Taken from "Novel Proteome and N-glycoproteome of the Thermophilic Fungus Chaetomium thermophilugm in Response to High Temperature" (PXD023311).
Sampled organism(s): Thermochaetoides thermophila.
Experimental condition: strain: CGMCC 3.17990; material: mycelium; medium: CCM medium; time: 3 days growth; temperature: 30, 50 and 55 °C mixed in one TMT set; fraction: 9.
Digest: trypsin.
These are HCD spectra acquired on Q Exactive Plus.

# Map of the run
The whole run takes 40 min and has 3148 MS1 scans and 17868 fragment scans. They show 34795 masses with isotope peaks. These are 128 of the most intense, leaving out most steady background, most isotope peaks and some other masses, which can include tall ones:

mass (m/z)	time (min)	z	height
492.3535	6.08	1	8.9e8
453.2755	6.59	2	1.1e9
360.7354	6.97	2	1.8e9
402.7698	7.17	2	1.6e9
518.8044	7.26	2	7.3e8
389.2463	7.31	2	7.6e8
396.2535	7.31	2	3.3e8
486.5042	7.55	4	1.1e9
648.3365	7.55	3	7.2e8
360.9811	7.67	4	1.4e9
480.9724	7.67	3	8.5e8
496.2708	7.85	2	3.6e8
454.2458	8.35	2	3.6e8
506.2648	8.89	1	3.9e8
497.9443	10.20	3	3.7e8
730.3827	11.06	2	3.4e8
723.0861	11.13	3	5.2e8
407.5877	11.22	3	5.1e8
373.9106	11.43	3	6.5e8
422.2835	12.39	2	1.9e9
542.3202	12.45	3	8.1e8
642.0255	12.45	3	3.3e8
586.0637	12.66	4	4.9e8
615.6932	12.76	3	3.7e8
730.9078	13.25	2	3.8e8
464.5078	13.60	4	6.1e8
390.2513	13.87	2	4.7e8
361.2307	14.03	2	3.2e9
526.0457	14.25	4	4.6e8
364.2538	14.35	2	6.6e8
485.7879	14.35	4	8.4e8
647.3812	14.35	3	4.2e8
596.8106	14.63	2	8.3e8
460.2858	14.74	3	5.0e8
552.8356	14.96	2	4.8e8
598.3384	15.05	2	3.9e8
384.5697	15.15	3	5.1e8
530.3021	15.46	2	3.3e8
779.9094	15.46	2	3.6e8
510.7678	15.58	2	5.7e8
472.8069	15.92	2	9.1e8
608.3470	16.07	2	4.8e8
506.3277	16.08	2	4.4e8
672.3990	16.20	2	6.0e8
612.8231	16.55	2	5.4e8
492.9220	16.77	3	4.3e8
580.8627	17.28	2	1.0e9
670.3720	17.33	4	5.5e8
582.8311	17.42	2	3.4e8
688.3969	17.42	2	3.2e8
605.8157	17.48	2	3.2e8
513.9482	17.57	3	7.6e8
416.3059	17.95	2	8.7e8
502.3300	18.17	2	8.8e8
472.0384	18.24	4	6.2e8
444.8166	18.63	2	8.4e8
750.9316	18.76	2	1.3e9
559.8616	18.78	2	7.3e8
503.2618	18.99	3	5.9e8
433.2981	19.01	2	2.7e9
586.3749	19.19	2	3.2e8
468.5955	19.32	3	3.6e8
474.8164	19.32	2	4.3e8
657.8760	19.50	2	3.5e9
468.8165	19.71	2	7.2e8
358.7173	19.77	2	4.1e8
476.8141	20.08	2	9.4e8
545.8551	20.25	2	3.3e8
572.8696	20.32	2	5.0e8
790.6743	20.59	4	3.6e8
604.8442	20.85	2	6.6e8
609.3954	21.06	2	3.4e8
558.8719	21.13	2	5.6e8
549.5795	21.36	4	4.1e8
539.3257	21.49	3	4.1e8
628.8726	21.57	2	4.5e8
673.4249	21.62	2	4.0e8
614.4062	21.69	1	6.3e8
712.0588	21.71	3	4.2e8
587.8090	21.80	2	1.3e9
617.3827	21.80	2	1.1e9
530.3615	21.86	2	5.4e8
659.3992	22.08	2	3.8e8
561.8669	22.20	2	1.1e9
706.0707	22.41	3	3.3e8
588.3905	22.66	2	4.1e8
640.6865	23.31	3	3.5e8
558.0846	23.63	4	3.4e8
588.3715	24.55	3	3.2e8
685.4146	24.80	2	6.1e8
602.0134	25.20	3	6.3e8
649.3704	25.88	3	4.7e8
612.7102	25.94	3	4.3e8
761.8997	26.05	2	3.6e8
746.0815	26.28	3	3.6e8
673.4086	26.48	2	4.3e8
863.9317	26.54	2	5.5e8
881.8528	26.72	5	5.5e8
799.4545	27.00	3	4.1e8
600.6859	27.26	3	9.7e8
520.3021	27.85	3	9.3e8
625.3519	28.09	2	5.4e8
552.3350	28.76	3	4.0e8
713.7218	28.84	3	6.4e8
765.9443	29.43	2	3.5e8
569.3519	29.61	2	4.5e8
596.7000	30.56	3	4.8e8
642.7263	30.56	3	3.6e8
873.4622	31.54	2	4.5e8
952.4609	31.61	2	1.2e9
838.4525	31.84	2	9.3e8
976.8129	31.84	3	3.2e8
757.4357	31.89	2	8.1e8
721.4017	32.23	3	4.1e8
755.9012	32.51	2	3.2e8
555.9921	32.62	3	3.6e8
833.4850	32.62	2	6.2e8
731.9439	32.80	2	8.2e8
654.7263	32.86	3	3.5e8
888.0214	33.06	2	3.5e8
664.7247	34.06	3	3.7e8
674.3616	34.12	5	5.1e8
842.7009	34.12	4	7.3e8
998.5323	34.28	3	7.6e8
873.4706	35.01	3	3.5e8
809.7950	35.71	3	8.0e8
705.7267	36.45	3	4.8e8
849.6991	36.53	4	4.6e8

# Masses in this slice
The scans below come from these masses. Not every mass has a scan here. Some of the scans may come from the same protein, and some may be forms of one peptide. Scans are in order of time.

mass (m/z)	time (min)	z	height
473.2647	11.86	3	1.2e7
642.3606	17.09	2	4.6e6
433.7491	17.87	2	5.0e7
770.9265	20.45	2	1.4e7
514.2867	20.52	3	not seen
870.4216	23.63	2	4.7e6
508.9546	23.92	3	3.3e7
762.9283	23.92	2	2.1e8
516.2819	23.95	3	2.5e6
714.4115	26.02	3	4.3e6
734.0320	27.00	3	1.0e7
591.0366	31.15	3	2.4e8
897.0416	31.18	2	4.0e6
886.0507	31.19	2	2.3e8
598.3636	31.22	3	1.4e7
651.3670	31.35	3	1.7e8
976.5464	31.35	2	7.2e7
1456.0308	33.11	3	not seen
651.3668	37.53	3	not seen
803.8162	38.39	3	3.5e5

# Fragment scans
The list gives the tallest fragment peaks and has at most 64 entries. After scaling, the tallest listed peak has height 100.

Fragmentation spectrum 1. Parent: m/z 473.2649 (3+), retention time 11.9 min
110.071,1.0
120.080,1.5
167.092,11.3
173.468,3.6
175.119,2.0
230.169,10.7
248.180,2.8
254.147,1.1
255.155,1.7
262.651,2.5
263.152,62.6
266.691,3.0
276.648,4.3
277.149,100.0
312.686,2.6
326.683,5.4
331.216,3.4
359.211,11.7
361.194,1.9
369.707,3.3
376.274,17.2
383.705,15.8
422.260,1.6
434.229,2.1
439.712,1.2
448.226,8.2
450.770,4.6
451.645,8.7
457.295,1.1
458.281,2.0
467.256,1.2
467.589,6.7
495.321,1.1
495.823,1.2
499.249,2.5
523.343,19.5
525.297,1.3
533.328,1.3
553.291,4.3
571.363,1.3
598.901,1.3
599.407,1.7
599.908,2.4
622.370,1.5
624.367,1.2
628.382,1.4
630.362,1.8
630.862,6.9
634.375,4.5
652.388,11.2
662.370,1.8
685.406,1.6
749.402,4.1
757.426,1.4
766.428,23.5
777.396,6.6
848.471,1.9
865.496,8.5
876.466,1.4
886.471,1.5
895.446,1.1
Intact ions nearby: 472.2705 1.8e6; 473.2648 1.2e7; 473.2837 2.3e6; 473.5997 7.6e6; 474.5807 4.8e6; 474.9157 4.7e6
Peak identities: 110.071 imm H, 120.080 imm F, 230.169 intact tag, 277.149 b2++, 326.683 b3++, 331.216 a1, 359.211 b1, 376.274 y1, 383.705 b4++, 439.712 b5-NH3++, 448.226 b5++, 467.256 precursor-H2O+++, 467.589 precursor-NH3+++, 523.343 y2, 525.297 a2, 553.291 b2, 624.367 a3, 634.375 y3-H2O, 652.388 y3, 749.402 y4-NH3, 766.428 y4, 848.471 y5-NH3, 865.496 y5, 895.446 b5
Sequences that fit:
1) [+229.1629]-EH[+57.0215]VNEFK[+229.1629] (prob. 90%)
From: UTP--glucose-1-phosphate uridylyltransferase (CTHT_0053750, G0SBJ0, Chaetomium thermophilum)

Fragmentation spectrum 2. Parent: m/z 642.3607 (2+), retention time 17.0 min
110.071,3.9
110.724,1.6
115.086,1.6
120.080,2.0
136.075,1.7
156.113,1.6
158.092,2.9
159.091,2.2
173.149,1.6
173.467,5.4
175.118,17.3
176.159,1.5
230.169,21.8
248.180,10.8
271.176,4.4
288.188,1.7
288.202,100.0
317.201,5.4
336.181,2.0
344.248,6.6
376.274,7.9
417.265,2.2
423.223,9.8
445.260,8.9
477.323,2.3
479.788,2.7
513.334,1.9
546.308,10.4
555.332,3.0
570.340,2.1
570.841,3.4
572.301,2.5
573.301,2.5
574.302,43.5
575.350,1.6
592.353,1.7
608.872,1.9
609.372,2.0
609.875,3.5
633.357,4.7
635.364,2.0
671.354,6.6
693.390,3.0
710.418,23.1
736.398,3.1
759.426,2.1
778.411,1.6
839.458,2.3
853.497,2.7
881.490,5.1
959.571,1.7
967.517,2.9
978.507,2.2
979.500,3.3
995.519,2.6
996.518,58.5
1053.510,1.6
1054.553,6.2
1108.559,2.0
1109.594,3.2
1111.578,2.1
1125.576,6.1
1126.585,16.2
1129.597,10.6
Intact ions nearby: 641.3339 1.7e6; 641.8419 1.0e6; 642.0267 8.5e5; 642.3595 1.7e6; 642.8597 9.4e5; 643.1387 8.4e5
Peak identities: 158.092 y1-NH3, 175.118 y1, 230.169 intact tag, 271.176 y2-NH3, 288.202 y2, 317.201 b1, 417.265 a2, 423.223 int(PPLD), 445.260 b2, 546.308 a3, 574.302 b3, 633.357 precursor-H2O++, 671.354 b4, 693.390 y6-NH3, 710.418 y6, 839.458 y7, 853.497 a6, 881.490 b6, 967.517 y8, 978.507 b7-H2O, 996.518 b7, 1109.594 b8
Sequences that fit:
1) [+229.1629]-SQEPPLDLR (prob. 99%)
From: non-specific serine/threonine protein kinase (CTHT_0007940, G0RZX2, Chaetomium thermophilum)

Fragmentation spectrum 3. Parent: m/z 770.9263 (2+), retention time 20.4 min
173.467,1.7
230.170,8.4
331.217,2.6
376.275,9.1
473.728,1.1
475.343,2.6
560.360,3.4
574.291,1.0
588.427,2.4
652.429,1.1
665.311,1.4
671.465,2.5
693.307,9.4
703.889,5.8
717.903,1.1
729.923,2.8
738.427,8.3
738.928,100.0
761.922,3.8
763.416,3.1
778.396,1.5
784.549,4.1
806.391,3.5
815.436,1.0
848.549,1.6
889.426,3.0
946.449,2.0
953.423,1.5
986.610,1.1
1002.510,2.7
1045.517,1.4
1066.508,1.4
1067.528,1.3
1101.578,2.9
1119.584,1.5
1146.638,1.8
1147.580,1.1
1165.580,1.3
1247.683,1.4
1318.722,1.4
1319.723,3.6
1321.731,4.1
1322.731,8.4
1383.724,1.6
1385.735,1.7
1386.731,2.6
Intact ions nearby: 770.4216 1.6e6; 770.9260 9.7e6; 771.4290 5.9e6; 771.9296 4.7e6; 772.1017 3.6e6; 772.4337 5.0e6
Peak identities: 230.170 intact tag, 331.217 b1, 376.275 y1, 475.343 y2, 588.427 y3, 665.311 a4, 671.465 y4-CH4SO, 693.307 b4, 738.928 precursor-CH4SO++, 761.922 precursor-H2O++, 778.396 a5, 784.549 y5-CH4SO, 806.391 b5, 848.549 y5, 889.426 b6-CH4SO, 953.423 b6, 986.610 y7-CH4SO, 1002.510 b7-CH4SO, 1066.508 b7, 1101.578 b8-CH4SO, 1146.638 y8-CH4SO, 1165.580 b8
Sequences that fit:
1) [+229.1629]-TC[+57.0215]SDLM[+15.9949]LVK[+229.1629] (prob. 99%)
From: UTP--glucose-1-phosphate uridylyltransferase (CTHT_0053750, G0SBJ0, Chaetomium thermophilum)

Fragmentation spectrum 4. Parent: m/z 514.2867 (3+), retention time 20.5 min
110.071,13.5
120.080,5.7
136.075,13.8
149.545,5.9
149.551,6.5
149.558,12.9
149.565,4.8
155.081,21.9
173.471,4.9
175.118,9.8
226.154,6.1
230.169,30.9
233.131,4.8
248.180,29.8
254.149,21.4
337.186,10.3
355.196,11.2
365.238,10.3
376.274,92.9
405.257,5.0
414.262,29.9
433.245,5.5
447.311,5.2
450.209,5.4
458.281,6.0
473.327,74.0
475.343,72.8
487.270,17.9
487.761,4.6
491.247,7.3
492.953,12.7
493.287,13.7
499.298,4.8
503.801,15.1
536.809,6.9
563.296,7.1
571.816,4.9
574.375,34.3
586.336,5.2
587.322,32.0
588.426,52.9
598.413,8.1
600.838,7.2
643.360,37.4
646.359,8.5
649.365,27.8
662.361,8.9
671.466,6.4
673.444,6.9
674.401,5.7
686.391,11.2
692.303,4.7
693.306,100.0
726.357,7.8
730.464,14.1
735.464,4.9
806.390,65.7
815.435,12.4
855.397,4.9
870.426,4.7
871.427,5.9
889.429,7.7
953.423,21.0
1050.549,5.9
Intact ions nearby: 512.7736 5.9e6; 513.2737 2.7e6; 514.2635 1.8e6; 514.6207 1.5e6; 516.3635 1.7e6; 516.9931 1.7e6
Same neutral mass as scan 3, at another charge and at about the same time. The peaks in common include that scan's b4, b5, b6, y1, y2 and y3.
Peak identities: 230.169 intact tag, 376.274 y1, 475.343 y2, 491.247 b2, 492.953 precursor-CH4SO+++, 493.287 precursor-CH4SO+++ isotope, 588.426 y3, 671.466 y4-CH4SO, 693.306 b4, 735.464 y4, 806.390 b5, 889.429 b6-CH4SO, 953.423 b6
Sequences that fit:
1) [+229.1629]-TC[+57.0215]SDLM[+15.9949]LVK[+229.1629] (prob. 99%)
From: UTP--glucose-1-phosphate uridylyltransferase (CTHT_0053750, G0SBJ0, Chaetomium thermophilum)

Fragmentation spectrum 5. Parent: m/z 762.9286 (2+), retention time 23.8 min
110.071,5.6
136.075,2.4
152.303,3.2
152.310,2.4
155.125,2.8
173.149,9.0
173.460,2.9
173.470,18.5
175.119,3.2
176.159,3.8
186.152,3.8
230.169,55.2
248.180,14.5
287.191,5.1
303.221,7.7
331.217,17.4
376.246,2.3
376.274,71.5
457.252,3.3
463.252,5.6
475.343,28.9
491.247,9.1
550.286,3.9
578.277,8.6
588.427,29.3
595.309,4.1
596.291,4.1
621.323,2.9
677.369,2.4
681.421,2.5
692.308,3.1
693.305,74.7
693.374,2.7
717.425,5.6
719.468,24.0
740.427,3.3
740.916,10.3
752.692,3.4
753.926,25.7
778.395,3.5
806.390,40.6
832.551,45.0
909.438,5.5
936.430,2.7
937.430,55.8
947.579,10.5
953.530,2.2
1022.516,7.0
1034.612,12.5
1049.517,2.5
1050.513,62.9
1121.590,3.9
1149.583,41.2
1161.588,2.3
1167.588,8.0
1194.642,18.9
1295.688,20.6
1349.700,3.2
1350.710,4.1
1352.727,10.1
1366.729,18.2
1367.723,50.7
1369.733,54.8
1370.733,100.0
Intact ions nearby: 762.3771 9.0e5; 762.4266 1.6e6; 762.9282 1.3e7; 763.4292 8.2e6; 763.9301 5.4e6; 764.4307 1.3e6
Against scan 3, the neutral mass is about 16.00 Da lighter. The peaks in common include scan 3's b1, b4, b5, y1, y2 and y3. Moved by the same mass: scan 3's b6 to 937.430, b7 to 1050.513, b8 to 1149.583, y5 to 832.551.
Peak identities: 230.169 intact tag, 303.221 a1, 331.217 b1, 376.274 y1, 463.252 a2, 475.343 y2, 491.247 b2, 550.286 a3, 578.277 b3, 588.427 y3, 693.305 b4, 719.468 y4, 753.926 precursor-H2O++, 778.395 a5, 806.390 b5, 832.551 y5, 909.438 a6, 937.430 b6, 947.579 y6, 1022.516 a7, 1034.612 y7, 1050.513 b7, 1121.590 a8, 1149.583 b8, 1194.642 y8
Sequences that fit:
1) [+229.1629]-TC[+57.0215]SDLMLVK[+229.1629] (prob. 99%)
From: UTP--glucose-1-phosphate uridylyltransferase (CTHT_0053750, G0SBJ0, Chaetomium thermophilum)

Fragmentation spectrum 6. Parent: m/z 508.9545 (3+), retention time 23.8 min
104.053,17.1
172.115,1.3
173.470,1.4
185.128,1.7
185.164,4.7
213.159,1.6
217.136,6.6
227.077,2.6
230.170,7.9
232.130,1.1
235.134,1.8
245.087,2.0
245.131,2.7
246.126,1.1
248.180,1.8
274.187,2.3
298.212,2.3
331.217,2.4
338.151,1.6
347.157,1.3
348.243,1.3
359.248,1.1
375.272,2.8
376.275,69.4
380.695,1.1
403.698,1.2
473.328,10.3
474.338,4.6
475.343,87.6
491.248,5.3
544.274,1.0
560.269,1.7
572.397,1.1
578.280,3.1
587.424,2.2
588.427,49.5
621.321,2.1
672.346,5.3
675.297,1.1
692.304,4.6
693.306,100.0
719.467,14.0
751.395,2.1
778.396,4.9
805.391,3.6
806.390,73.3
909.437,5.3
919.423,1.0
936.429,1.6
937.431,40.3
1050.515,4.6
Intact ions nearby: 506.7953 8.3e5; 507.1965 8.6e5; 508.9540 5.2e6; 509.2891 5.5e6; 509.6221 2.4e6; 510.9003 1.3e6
The same neutral mass as scan 5, in a different charge state and at about the same time. Shared peaks include scan 5's b4, b5, b6, b7, y1, y2, y3 and y4.
Peak identities: 104.053 imm M, 185.164 int(LV-CO), 213.159 int(LV), 217.136 int(LM-CO), 230.170 intact tag, 245.131 int(LM), 331.217 b1, 359.248 y1-NH3, 376.275 y1, 475.343 y2, 491.248 b2, 560.269 b3-H2O, 578.280 b3, 588.427 y3, 675.297 b4-H2O, 693.306 b4, 719.467 y4, 778.396 a5, 806.390 b5, 909.437 a6, 919.423 b6-H2O, 937.431 b6, 1050.515 b7
Sequences that fit:
1) [+229.1629]-TC[+57.0215]SDLMLVK[+229.1629] (prob. 99%)
From: UTP--glucose-1-phosphate uridylyltransferase (CTHT_0053750, G0SBJ0, Chaetomium thermophilum)

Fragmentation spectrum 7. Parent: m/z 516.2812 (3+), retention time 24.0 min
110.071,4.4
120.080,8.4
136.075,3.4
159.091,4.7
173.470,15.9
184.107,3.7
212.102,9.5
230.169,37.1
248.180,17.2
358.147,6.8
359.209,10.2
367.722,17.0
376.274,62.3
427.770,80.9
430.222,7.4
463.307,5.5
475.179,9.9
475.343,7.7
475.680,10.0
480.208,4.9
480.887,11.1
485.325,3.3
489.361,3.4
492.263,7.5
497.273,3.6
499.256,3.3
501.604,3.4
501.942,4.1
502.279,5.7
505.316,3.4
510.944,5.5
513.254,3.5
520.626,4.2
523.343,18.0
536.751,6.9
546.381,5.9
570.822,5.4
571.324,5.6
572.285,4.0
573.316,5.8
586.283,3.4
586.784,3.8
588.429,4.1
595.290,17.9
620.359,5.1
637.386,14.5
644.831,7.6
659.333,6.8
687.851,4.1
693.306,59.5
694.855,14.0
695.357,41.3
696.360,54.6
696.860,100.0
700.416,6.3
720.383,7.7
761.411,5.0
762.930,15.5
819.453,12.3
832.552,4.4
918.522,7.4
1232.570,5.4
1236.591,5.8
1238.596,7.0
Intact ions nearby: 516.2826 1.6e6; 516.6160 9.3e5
Peak identities: 230.169 intact tag, 376.274 y1, 475.343 y2, 588.429 y3, 832.552 y5
Sequences that fit:
1) [+229.1629]-TC[+57.0215]SDLMLVK[+229.1629] plus a sodium ion in place of a proton (+21.982 Da), site not determined (prob. 40%)
2) another sequence or form (prob. 60%)
From: UTP--glucose-1-phosphate uridylyltransferase (CTHT_0053750, G0SBJ0, Chaetomium thermophilum), if the peptide is right

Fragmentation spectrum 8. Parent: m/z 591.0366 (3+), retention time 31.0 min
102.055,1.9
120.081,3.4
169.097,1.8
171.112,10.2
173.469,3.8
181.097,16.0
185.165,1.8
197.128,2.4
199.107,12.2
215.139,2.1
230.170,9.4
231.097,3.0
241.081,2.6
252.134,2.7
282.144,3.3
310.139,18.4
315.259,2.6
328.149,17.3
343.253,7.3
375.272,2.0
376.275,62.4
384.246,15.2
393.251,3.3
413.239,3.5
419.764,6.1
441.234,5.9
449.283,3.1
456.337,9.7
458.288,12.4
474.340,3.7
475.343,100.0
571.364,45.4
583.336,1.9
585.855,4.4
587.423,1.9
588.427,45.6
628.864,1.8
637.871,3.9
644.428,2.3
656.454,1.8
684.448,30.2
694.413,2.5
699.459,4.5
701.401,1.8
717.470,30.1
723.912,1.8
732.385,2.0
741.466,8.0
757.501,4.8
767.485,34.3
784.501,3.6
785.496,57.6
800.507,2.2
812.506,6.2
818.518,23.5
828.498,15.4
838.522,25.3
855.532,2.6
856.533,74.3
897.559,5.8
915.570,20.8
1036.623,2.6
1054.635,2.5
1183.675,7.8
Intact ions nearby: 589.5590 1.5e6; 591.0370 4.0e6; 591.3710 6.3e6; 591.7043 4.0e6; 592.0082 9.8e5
Peak identities: 102.055 imm E, 169.097 int(AP), 171.112 int(PT-CO), 181.097 int(PT-H2O), 197.128 int(LT-H2O), 199.107 int(PT), 215.139 int(LT), 230.170 intact tag, 231.097 int(TE), 310.139 int(PTE-H2O), 315.259 a1, 328.149 int(PTE), 343.253 b1, 376.275 y1, 441.234 int(PTEI), 449.283 y6-H2O++, 456.337 b2, 458.288 y6++, 475.343 y2, 571.364 b3, 588.427 y3, 656.454 a4, 684.448 b4, 699.459 y4-H2O, 717.470 y4, 757.501 a5, 767.485 b5-H2O, 785.496 b5, 800.507 y5-H2O, 818.518 y5, 838.522 b6-H2O, 856.533 b6, 897.559 y6-H2O, 915.570 y6, 1036.623 b8-H2O, 1054.635 b8, 1183.675 b9
Sequences that fit:
1) [+229.1629]-LIDLTAPTEIVK[+229.1629] (prob. 99%)
From: 40S ribosomal protein S20-like protein (CTHT_0020000, G0S379, Chaetomium thermophilum)

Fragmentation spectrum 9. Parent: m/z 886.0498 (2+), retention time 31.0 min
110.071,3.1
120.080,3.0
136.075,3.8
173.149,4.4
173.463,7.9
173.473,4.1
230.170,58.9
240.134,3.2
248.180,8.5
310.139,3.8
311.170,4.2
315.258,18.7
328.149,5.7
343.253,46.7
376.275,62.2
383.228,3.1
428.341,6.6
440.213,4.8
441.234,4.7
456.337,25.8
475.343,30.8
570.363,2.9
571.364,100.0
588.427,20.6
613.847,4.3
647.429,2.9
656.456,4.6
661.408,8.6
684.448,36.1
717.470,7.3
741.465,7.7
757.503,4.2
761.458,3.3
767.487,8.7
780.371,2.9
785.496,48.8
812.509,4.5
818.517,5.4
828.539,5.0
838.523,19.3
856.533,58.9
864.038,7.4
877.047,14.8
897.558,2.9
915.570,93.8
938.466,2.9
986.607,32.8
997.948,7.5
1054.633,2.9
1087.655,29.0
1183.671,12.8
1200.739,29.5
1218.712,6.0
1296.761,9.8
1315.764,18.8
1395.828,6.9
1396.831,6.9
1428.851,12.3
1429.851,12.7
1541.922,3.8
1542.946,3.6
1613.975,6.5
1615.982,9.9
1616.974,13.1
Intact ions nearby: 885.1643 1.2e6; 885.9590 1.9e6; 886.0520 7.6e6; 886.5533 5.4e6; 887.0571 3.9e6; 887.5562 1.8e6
The same neutral mass as scan 8, in a different charge state and at about the same time. Shared peaks include that scan's b8, b9, y1, y2, y3, y4, y5 and y6.
Peak identities: 230.170 intact tag, 310.139 int(PTE-H2O), 315.258 a1, 328.149 int(PTE), 343.253 b1, 376.275 y1, 383.228 int(LTAP), 428.341 a2, 441.234 int(PTEI), 456.337 b2, 475.343 y2, 571.364 b3, 588.427 y3, 656.456 a4, 684.448 b4, 717.470 y4, 757.503 a5, 767.487 b5-H2O, 785.496 b5, 818.517 y5, 828.539 a6, 838.523 b6-H2O, 856.533 b6, 877.047 precursor-H2O++, 897.558 y6-H2O, 915.570 y6, 986.607 y7, 1054.633 b8, 1087.655 y8, 1183.671 b9, 1200.739 y9, 1296.761 b10, 1315.764 y10, 1395.828 b11, 1396.831 b11 isotope, 1428.851 y11, 1429.851 y11 isotope
Sequences that fit:
1) [+229.1629]-LIDLTAPTEIVK[+229.1629] (prob. 99%)
From: 40S ribosomal protein S20-like protein (CTHT_0020000, G0S379, Chaetomium thermophilum)

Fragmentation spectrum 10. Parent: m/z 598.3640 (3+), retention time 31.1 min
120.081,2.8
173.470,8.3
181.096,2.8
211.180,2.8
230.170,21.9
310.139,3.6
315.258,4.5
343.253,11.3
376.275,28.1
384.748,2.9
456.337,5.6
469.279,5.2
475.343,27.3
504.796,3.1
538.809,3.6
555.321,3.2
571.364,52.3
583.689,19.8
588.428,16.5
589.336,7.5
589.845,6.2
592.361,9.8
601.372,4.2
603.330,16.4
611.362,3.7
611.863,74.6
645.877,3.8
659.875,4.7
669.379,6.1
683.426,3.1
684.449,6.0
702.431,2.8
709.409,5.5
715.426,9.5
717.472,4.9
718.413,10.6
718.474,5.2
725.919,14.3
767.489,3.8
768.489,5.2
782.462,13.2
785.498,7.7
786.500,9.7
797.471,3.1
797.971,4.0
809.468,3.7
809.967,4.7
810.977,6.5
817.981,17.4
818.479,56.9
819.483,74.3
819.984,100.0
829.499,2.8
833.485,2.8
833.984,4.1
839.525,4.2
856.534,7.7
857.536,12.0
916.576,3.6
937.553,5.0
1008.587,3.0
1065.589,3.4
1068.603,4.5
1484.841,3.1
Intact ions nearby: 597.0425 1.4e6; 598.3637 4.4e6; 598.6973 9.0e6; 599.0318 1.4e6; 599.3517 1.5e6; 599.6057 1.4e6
Compared with scan 8, this peptide measures about 21.98 Da heavier. Shared peaks include scan 8's b2, b3, b4, b5, b6, y1, y2 and y3. Shifted by that mass, divided by the ion's charge: that scan's y6 to 937.553, y6++ to 469.279.
Peak identities: 230.170 intact tag, 315.258 a1, 343.253 b1, 376.275 y1, 456.337 b2, 469.279 y6++, 475.343 y2, 504.796 y7++, 555.321 y8++, 571.364 b3, 588.428 y3, 592.361 precursor-H2O+++, 611.863 y9++, 669.379 y10++, 684.449 b4, 725.919 y11++, 767.489 b5-H2O, 785.498 b5, 856.534 b6, 937.553 y6, 1008.587 y7
Sequences that fit:
1) [+229.1629]-LIDLTAPTEIVK[+229.1629] with a sodium ion in place of a proton (+21.982 Da); the site is not settled (prob. 90%)
From: 40S ribosomal protein S20-like protein (CTHT_0020000, G0S379, Chaetomium thermophilum)

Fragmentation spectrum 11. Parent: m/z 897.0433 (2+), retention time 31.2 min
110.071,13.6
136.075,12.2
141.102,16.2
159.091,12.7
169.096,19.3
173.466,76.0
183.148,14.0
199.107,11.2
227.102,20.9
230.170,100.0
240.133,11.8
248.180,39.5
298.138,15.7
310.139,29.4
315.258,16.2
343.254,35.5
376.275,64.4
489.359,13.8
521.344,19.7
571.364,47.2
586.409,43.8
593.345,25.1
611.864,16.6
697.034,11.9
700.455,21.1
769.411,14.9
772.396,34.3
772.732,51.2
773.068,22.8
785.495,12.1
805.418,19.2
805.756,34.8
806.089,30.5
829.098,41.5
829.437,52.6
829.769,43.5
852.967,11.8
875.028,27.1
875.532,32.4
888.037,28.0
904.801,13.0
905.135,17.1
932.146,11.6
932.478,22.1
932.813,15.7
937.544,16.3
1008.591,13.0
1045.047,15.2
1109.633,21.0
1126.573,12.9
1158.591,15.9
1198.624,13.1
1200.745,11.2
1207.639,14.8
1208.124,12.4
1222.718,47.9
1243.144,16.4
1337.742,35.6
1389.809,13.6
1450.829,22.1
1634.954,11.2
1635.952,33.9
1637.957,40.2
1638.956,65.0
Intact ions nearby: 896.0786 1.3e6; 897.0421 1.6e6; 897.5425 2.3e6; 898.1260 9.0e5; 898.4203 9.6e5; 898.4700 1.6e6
Same neutral mass as scan 10, in a different charge state and at about the same time. Shared peaks include scan 10's b1, b3, b5, y1, y6, y7 and y9++.
Peak identities: 230.170 intact tag, 315.258 a1, 343.254 b1, 376.275 y1, 571.364 b3, 611.864 y9++, 785.495 b5, 888.037 precursor-H2O++, 937.544 y6, 1008.591 y7, 1109.633 y8, 1222.718 y9, 1337.742 y10, 1450.829 y11
Sequences that fit:
1) [+229.1629]-LIDLTAPTEIVK[+229.1629] with a sodium ion in place of a proton (+21.982 Da) (unlocalised) (prob. 90%)
From: 40S ribosomal protein S20-like protein (CTHT_0020000, G0S379, Chaetomium thermophilum)

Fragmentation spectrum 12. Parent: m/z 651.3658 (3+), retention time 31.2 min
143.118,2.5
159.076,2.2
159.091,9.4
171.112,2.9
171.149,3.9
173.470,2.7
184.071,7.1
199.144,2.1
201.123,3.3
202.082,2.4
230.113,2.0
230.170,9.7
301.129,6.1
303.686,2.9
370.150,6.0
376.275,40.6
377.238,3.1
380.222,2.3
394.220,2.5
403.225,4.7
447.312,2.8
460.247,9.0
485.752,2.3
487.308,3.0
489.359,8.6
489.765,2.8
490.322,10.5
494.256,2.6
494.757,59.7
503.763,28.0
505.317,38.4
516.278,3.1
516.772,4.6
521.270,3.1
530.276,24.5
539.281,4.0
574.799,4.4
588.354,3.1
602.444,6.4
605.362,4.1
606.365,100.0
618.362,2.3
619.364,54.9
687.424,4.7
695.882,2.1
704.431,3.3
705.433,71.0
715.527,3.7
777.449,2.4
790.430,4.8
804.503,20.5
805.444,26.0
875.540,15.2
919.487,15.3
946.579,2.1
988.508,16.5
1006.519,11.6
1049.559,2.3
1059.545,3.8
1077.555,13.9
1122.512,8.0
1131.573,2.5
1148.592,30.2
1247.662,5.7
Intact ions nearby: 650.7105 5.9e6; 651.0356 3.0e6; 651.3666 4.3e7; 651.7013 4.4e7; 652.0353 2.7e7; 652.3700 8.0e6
Peak identities: 143.118 int(AV-CO), 159.076 int(SA), 159.091 imm W, 171.112 int(AV), 171.149 int(VV-CO), 184.071 int(NS-H2O), 199.144 int(VV), 201.123 int(VT), 202.082 int(NS), 230.113 int(SAA), 230.170 intact tag, 301.129 int(WN), 303.686 y3++, 376.275 y1, 377.238 b1, 487.308 y2-H2O, 490.322 b2, 505.317 y2, 588.354 y3-H2O, 606.365 y3, 619.364 b3, 687.424 y4-H2O, 705.433 y4, 777.449 a4, 804.503 y5, 805.444 b4, 875.540 y6, 919.487 b5, 946.579 y7, 988.508 b6-H2O, 1006.519 b6, 1049.559 a7, 1059.545 b7-H2O, 1077.555 b7, 1131.573 b8-NH3, 1148.592 b8, 1247.662 b9
Sequences that fit:
1) [+229.1629]-FLEWNSAAVVTEK[+229.1629] (prob. 99%)
From: Cystathionine beta-synthase (CTHT_0022050, G0S402, Chaetomium thermophilum)

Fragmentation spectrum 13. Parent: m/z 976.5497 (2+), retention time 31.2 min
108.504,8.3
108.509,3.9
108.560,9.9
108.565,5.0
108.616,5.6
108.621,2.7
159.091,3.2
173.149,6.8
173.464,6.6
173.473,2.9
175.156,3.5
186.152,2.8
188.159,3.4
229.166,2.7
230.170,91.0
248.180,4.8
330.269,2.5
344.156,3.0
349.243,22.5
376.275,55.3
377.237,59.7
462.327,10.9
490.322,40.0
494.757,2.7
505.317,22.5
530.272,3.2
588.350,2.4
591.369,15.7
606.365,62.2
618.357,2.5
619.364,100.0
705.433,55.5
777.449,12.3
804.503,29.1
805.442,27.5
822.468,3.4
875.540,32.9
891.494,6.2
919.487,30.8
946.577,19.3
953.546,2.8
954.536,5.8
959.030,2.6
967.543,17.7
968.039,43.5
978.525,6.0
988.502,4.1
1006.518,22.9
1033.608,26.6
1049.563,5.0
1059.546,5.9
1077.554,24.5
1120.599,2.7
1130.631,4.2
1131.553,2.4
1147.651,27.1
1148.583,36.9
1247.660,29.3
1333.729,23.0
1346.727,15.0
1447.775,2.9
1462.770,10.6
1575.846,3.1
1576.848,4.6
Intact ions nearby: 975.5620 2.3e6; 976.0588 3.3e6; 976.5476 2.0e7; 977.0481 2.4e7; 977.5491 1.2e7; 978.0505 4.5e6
The same neutral mass as scan 12, in a different charge state and at about the same time. The peaks in common include scan 12's b9, y1, y2, y3, y4, y5, y6 and y7.
Peak identities: 159.091 imm W, 230.170 intact tag, 344.156 int(NSAA), 349.243 a1, 376.275 y1, 377.237 b1, 462.327 a2, 490.322 b2, 505.317 y2, 588.350 y3-H2O, 591.369 a3, 606.365 y3, 619.364 b3, 705.433 y4, 777.449 a4, 804.503 y5, 805.442 b4, 875.540 y6, 891.494 a5, 919.487 b5, 946.577 y7, 967.543 precursor-H2O++, 968.039 precursor-NH3++, 978.525 a6, 988.502 b6-H2O, 1006.518 b6, 1033.608 y8, 1049.563 a7, 1059.546 b7-H2O, 1077.554 b7, 1120.599 a8, 1130.631 y9-NH3, 1147.651 y9, 1148.583 b8, 1247.660 b9, 1333.729 y10, 1346.727 b10, 1447.775 b11, 1462.770 y11, 1575.846 y12, 1576.848 y12 isotope
Sequences that fit:
1) [+229.1629]-FLEWNSAAVVTEK[+229.1629] (prob. 99%)
From: Cystathionine beta-synthase (CTHT_0022050, G0S402, Chaetomium thermophilum)

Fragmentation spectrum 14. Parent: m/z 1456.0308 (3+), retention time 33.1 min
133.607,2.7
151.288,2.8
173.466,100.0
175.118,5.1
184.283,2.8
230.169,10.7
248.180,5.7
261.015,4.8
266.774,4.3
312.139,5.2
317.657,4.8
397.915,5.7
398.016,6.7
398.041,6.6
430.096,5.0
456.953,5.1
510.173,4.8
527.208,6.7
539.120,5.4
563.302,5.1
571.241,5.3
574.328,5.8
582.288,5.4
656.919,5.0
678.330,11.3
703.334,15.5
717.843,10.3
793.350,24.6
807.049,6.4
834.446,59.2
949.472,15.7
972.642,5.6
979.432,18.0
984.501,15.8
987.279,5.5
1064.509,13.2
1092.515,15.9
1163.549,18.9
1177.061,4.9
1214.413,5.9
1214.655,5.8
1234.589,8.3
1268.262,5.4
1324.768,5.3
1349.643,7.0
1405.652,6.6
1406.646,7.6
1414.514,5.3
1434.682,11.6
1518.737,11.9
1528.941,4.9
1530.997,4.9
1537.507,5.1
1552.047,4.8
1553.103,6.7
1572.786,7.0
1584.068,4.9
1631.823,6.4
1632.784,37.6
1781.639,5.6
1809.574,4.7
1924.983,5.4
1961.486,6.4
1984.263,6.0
Peak identities: 175.118 y1, 230.169 intact tag, 527.208 int(PNDAE), 563.302 b3, 574.328 y6, 678.330 b4, 717.843 y14++, 793.350 b5, 834.446 y8, 949.472 y9, 979.432 b6, 1092.515 b7, 1163.549 b8, 1234.589 b9, 1268.262 y37+++, 1405.652 b11, 1406.646 b11 isotope, 1434.682 y14, 1518.737 b12, 1631.823 b13, 1632.784 y16
Sequences that fit:
1) [+229.1629]-FADDDWLAANGLLPNDAENTSSSVPTPTATDDPYGGATIR as its M+1 isotope (prob. 80%)
2) another sequence or form (prob. 20%)
From: Cystathionine beta-synthase (CTHT_0022050, G0S402, Chaetomium thermophilum), if the peptide is right

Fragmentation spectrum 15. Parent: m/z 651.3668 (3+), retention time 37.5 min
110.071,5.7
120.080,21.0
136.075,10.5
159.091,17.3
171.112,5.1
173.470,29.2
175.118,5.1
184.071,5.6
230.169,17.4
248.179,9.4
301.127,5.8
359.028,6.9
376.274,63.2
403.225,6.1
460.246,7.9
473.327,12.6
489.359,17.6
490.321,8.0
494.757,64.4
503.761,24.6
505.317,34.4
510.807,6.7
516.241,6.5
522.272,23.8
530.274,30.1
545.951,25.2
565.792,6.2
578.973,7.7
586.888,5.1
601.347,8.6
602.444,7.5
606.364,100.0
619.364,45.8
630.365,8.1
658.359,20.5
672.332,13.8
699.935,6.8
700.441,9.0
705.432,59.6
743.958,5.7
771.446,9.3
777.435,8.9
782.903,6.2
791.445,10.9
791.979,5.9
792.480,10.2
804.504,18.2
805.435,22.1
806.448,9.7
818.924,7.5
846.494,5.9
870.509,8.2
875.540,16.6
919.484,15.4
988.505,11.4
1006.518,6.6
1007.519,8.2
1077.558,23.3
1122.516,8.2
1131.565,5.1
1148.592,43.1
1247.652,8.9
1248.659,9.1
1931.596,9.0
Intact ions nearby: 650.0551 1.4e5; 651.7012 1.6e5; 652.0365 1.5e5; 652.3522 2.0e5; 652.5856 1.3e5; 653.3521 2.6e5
Same precursor as scan 12, but 6 min later. Recurring here: scan 12's b8, b9, y1, y2, y3, y4, y5 and y6.
Peak identities: 120.080 imm F, 159.091 imm W, 171.112 int(AV), 230.169 intact tag, 301.127 int(WN), 376.274 y1, 490.321 b2, 505.317 y2, 606.364 y3, 619.364 b3, 658.359 y10-H2O++, 705.432 y4, 804.504 y5, 805.435 b4, 875.540 y6, 919.484 b5, 988.505 b6-H2O, 1006.518 b6, 1007.519 b6 isotope, 1077.558 b7, 1131.565 b8-NH3, 1148.592 b8, 1247.652 b9, 1248.659 b9 isotope
Sequences that fit:
1) [+229.1629]-FLEWNSAAVVTEK[+229.1629] (prob. 99%)
From: Cystathionine beta-synthase (CTHT_0022050, G0S402, Chaetomium thermophilum)

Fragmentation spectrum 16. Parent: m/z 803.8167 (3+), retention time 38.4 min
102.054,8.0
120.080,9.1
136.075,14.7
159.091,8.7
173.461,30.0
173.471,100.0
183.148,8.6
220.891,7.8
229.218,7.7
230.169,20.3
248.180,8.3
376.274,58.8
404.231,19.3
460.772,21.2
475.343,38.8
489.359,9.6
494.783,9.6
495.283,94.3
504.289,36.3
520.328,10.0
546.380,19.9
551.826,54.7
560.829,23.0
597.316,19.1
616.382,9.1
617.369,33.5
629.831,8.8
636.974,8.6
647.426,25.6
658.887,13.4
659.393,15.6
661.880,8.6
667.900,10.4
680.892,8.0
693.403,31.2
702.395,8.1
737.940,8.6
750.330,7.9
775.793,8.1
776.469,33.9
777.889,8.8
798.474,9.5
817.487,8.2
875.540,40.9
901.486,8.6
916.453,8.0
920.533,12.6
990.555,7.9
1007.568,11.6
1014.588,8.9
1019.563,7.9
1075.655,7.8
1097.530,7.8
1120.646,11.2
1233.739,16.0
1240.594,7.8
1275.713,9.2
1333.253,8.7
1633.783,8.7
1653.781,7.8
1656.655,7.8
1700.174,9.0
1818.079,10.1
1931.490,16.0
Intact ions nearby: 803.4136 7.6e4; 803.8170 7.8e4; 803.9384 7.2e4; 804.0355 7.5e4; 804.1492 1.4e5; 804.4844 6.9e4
Peak identities: 102.054 imm E, 230.169 intact tag, 376.274 y1, 404.231 b5++, 460.772 b6++, 475.343 y2, 495.283 b7-H2O++, 504.289 b7++, 546.380 y3, 551.826 b8-H2O++, 560.829 b8++, 597.316 b3, 617.369 b9++, 647.426 y4, 658.887 b10-H2O++, 659.393 b10-H2O++ isotope, 667.900 b10++, 776.469 y5, 817.487 b13++, 875.540 y6, 920.533 b6, 1007.568 b7, 1075.655 y8, 1120.646 b8, 1233.739 b9
Sequences that fit:
1) [+229.1629]-THEPLLSILTSIVETAVK[+229.1629] (prob. 99%)
From: Glutamate 5-kinase-like protein (CTHT_0022420, G0S436, Chaetomium thermophilum)

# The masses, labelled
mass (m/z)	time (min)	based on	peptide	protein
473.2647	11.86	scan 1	[+229.1629]-EH[+57.0215]VNEFK[+229.1629]	UTP--glucose-1-phosphate uridylyltransferase (G0SBJ0)
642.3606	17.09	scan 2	[+229.1629]-SQEPPLDLR	non-specific serine/threonine protein kinase (G0RZX2)
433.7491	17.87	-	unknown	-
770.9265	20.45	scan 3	[+229.1629]-TC[+57.0215]SDLM[+15.9949]LVK[+229.1629]	UTP--glucose-1-phosphate uridylyltransferase (G0SBJ0)
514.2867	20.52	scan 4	[+229.1629]-TC[+57.0215]SDLM[+15.9949]LVK[+229.1629]	UTP--glucose-1-phosphate uridylyltransferase (G0SBJ0)
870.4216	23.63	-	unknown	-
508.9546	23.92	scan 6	[+229.1629]-TC[+57.0215]SDLMLVK[+229.1629]	UTP--glucose-1-phosphate uridylyltransferase (G0SBJ0)
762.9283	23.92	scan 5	[+229.1629]-TC[+57.0215]SDLMLVK[+229.1629]	UTP--glucose-1-phosphate uridylyltransferase (G0SBJ0)
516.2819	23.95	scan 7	[+229.1629]-TC[+57.0215]SDLMLVK[+229.1629], carrying a sodium ion in place of a proton (+21.982 Da) at an undetermined site (only a guess)	UTP--glucose-1-phosphate uridylyltransferase (G0SBJ0), if the peptide is right
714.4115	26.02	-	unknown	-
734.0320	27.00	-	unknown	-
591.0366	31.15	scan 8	[+229.1629]-LIDLTAPTEIVK[+229.1629]	40S ribosomal protein S20-like protein (G0S379)
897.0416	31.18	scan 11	[+229.1629]-LIDLTAPTEIVK[+229.1629] and a sodium ion in place of a proton (+21.982 Da), position not fixed by the fragments	40S ribosomal protein S20-like protein (G0S379)
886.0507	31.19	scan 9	[+229.1629]-LIDLTAPTEIVK[+229.1629]	40S ribosomal protein S20-like protein (G0S379)
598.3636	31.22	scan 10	[+229.1629]-LIDLTAPTEIVK[+229.1629] with a sodium ion in place of a proton (+21.982 Da); the site is not settled	40S ribosomal protein S20-like protein (G0S379)
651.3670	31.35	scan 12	[+229.1629]-FLEWNSAAVVTEK[+229.1629]	Cystathionine beta-synthase (G0S402)
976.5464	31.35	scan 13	[+229.1629]-FLEWNSAAVVTEK[+229.1629]	Cystathionine beta-synthase (G0S402)
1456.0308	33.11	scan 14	[+229.1629]-FADDDWLAANGLLPNDAENTSSSVPTPTATDDPYGGATIR as its M+1 isotope (uncertain)	Cystathionine beta-synthase (G0S402), if the peptide is right
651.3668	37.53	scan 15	[+229.1629]-FLEWNSAAVVTEK[+229.1629]	Cystathionine beta-synthase (G0S402)
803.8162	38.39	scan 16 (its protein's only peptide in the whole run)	[+229.1629]-THEPLLSILTSIVETAVK[+229.1629]	Glutamate 5-kinase-like protein (G0S436) (rests on one peptide)

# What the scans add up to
- Scans 1, 3, 4, 5 and 6: 2 peptides of UTP--glucose-1-phosphate uridylyltransferase (CTHT_0053750, G0SBJ0, Chaetomium thermophilum). These scans cover residues 402-408 and 492-500 of its 602 residues. Scan 7 may belong here too.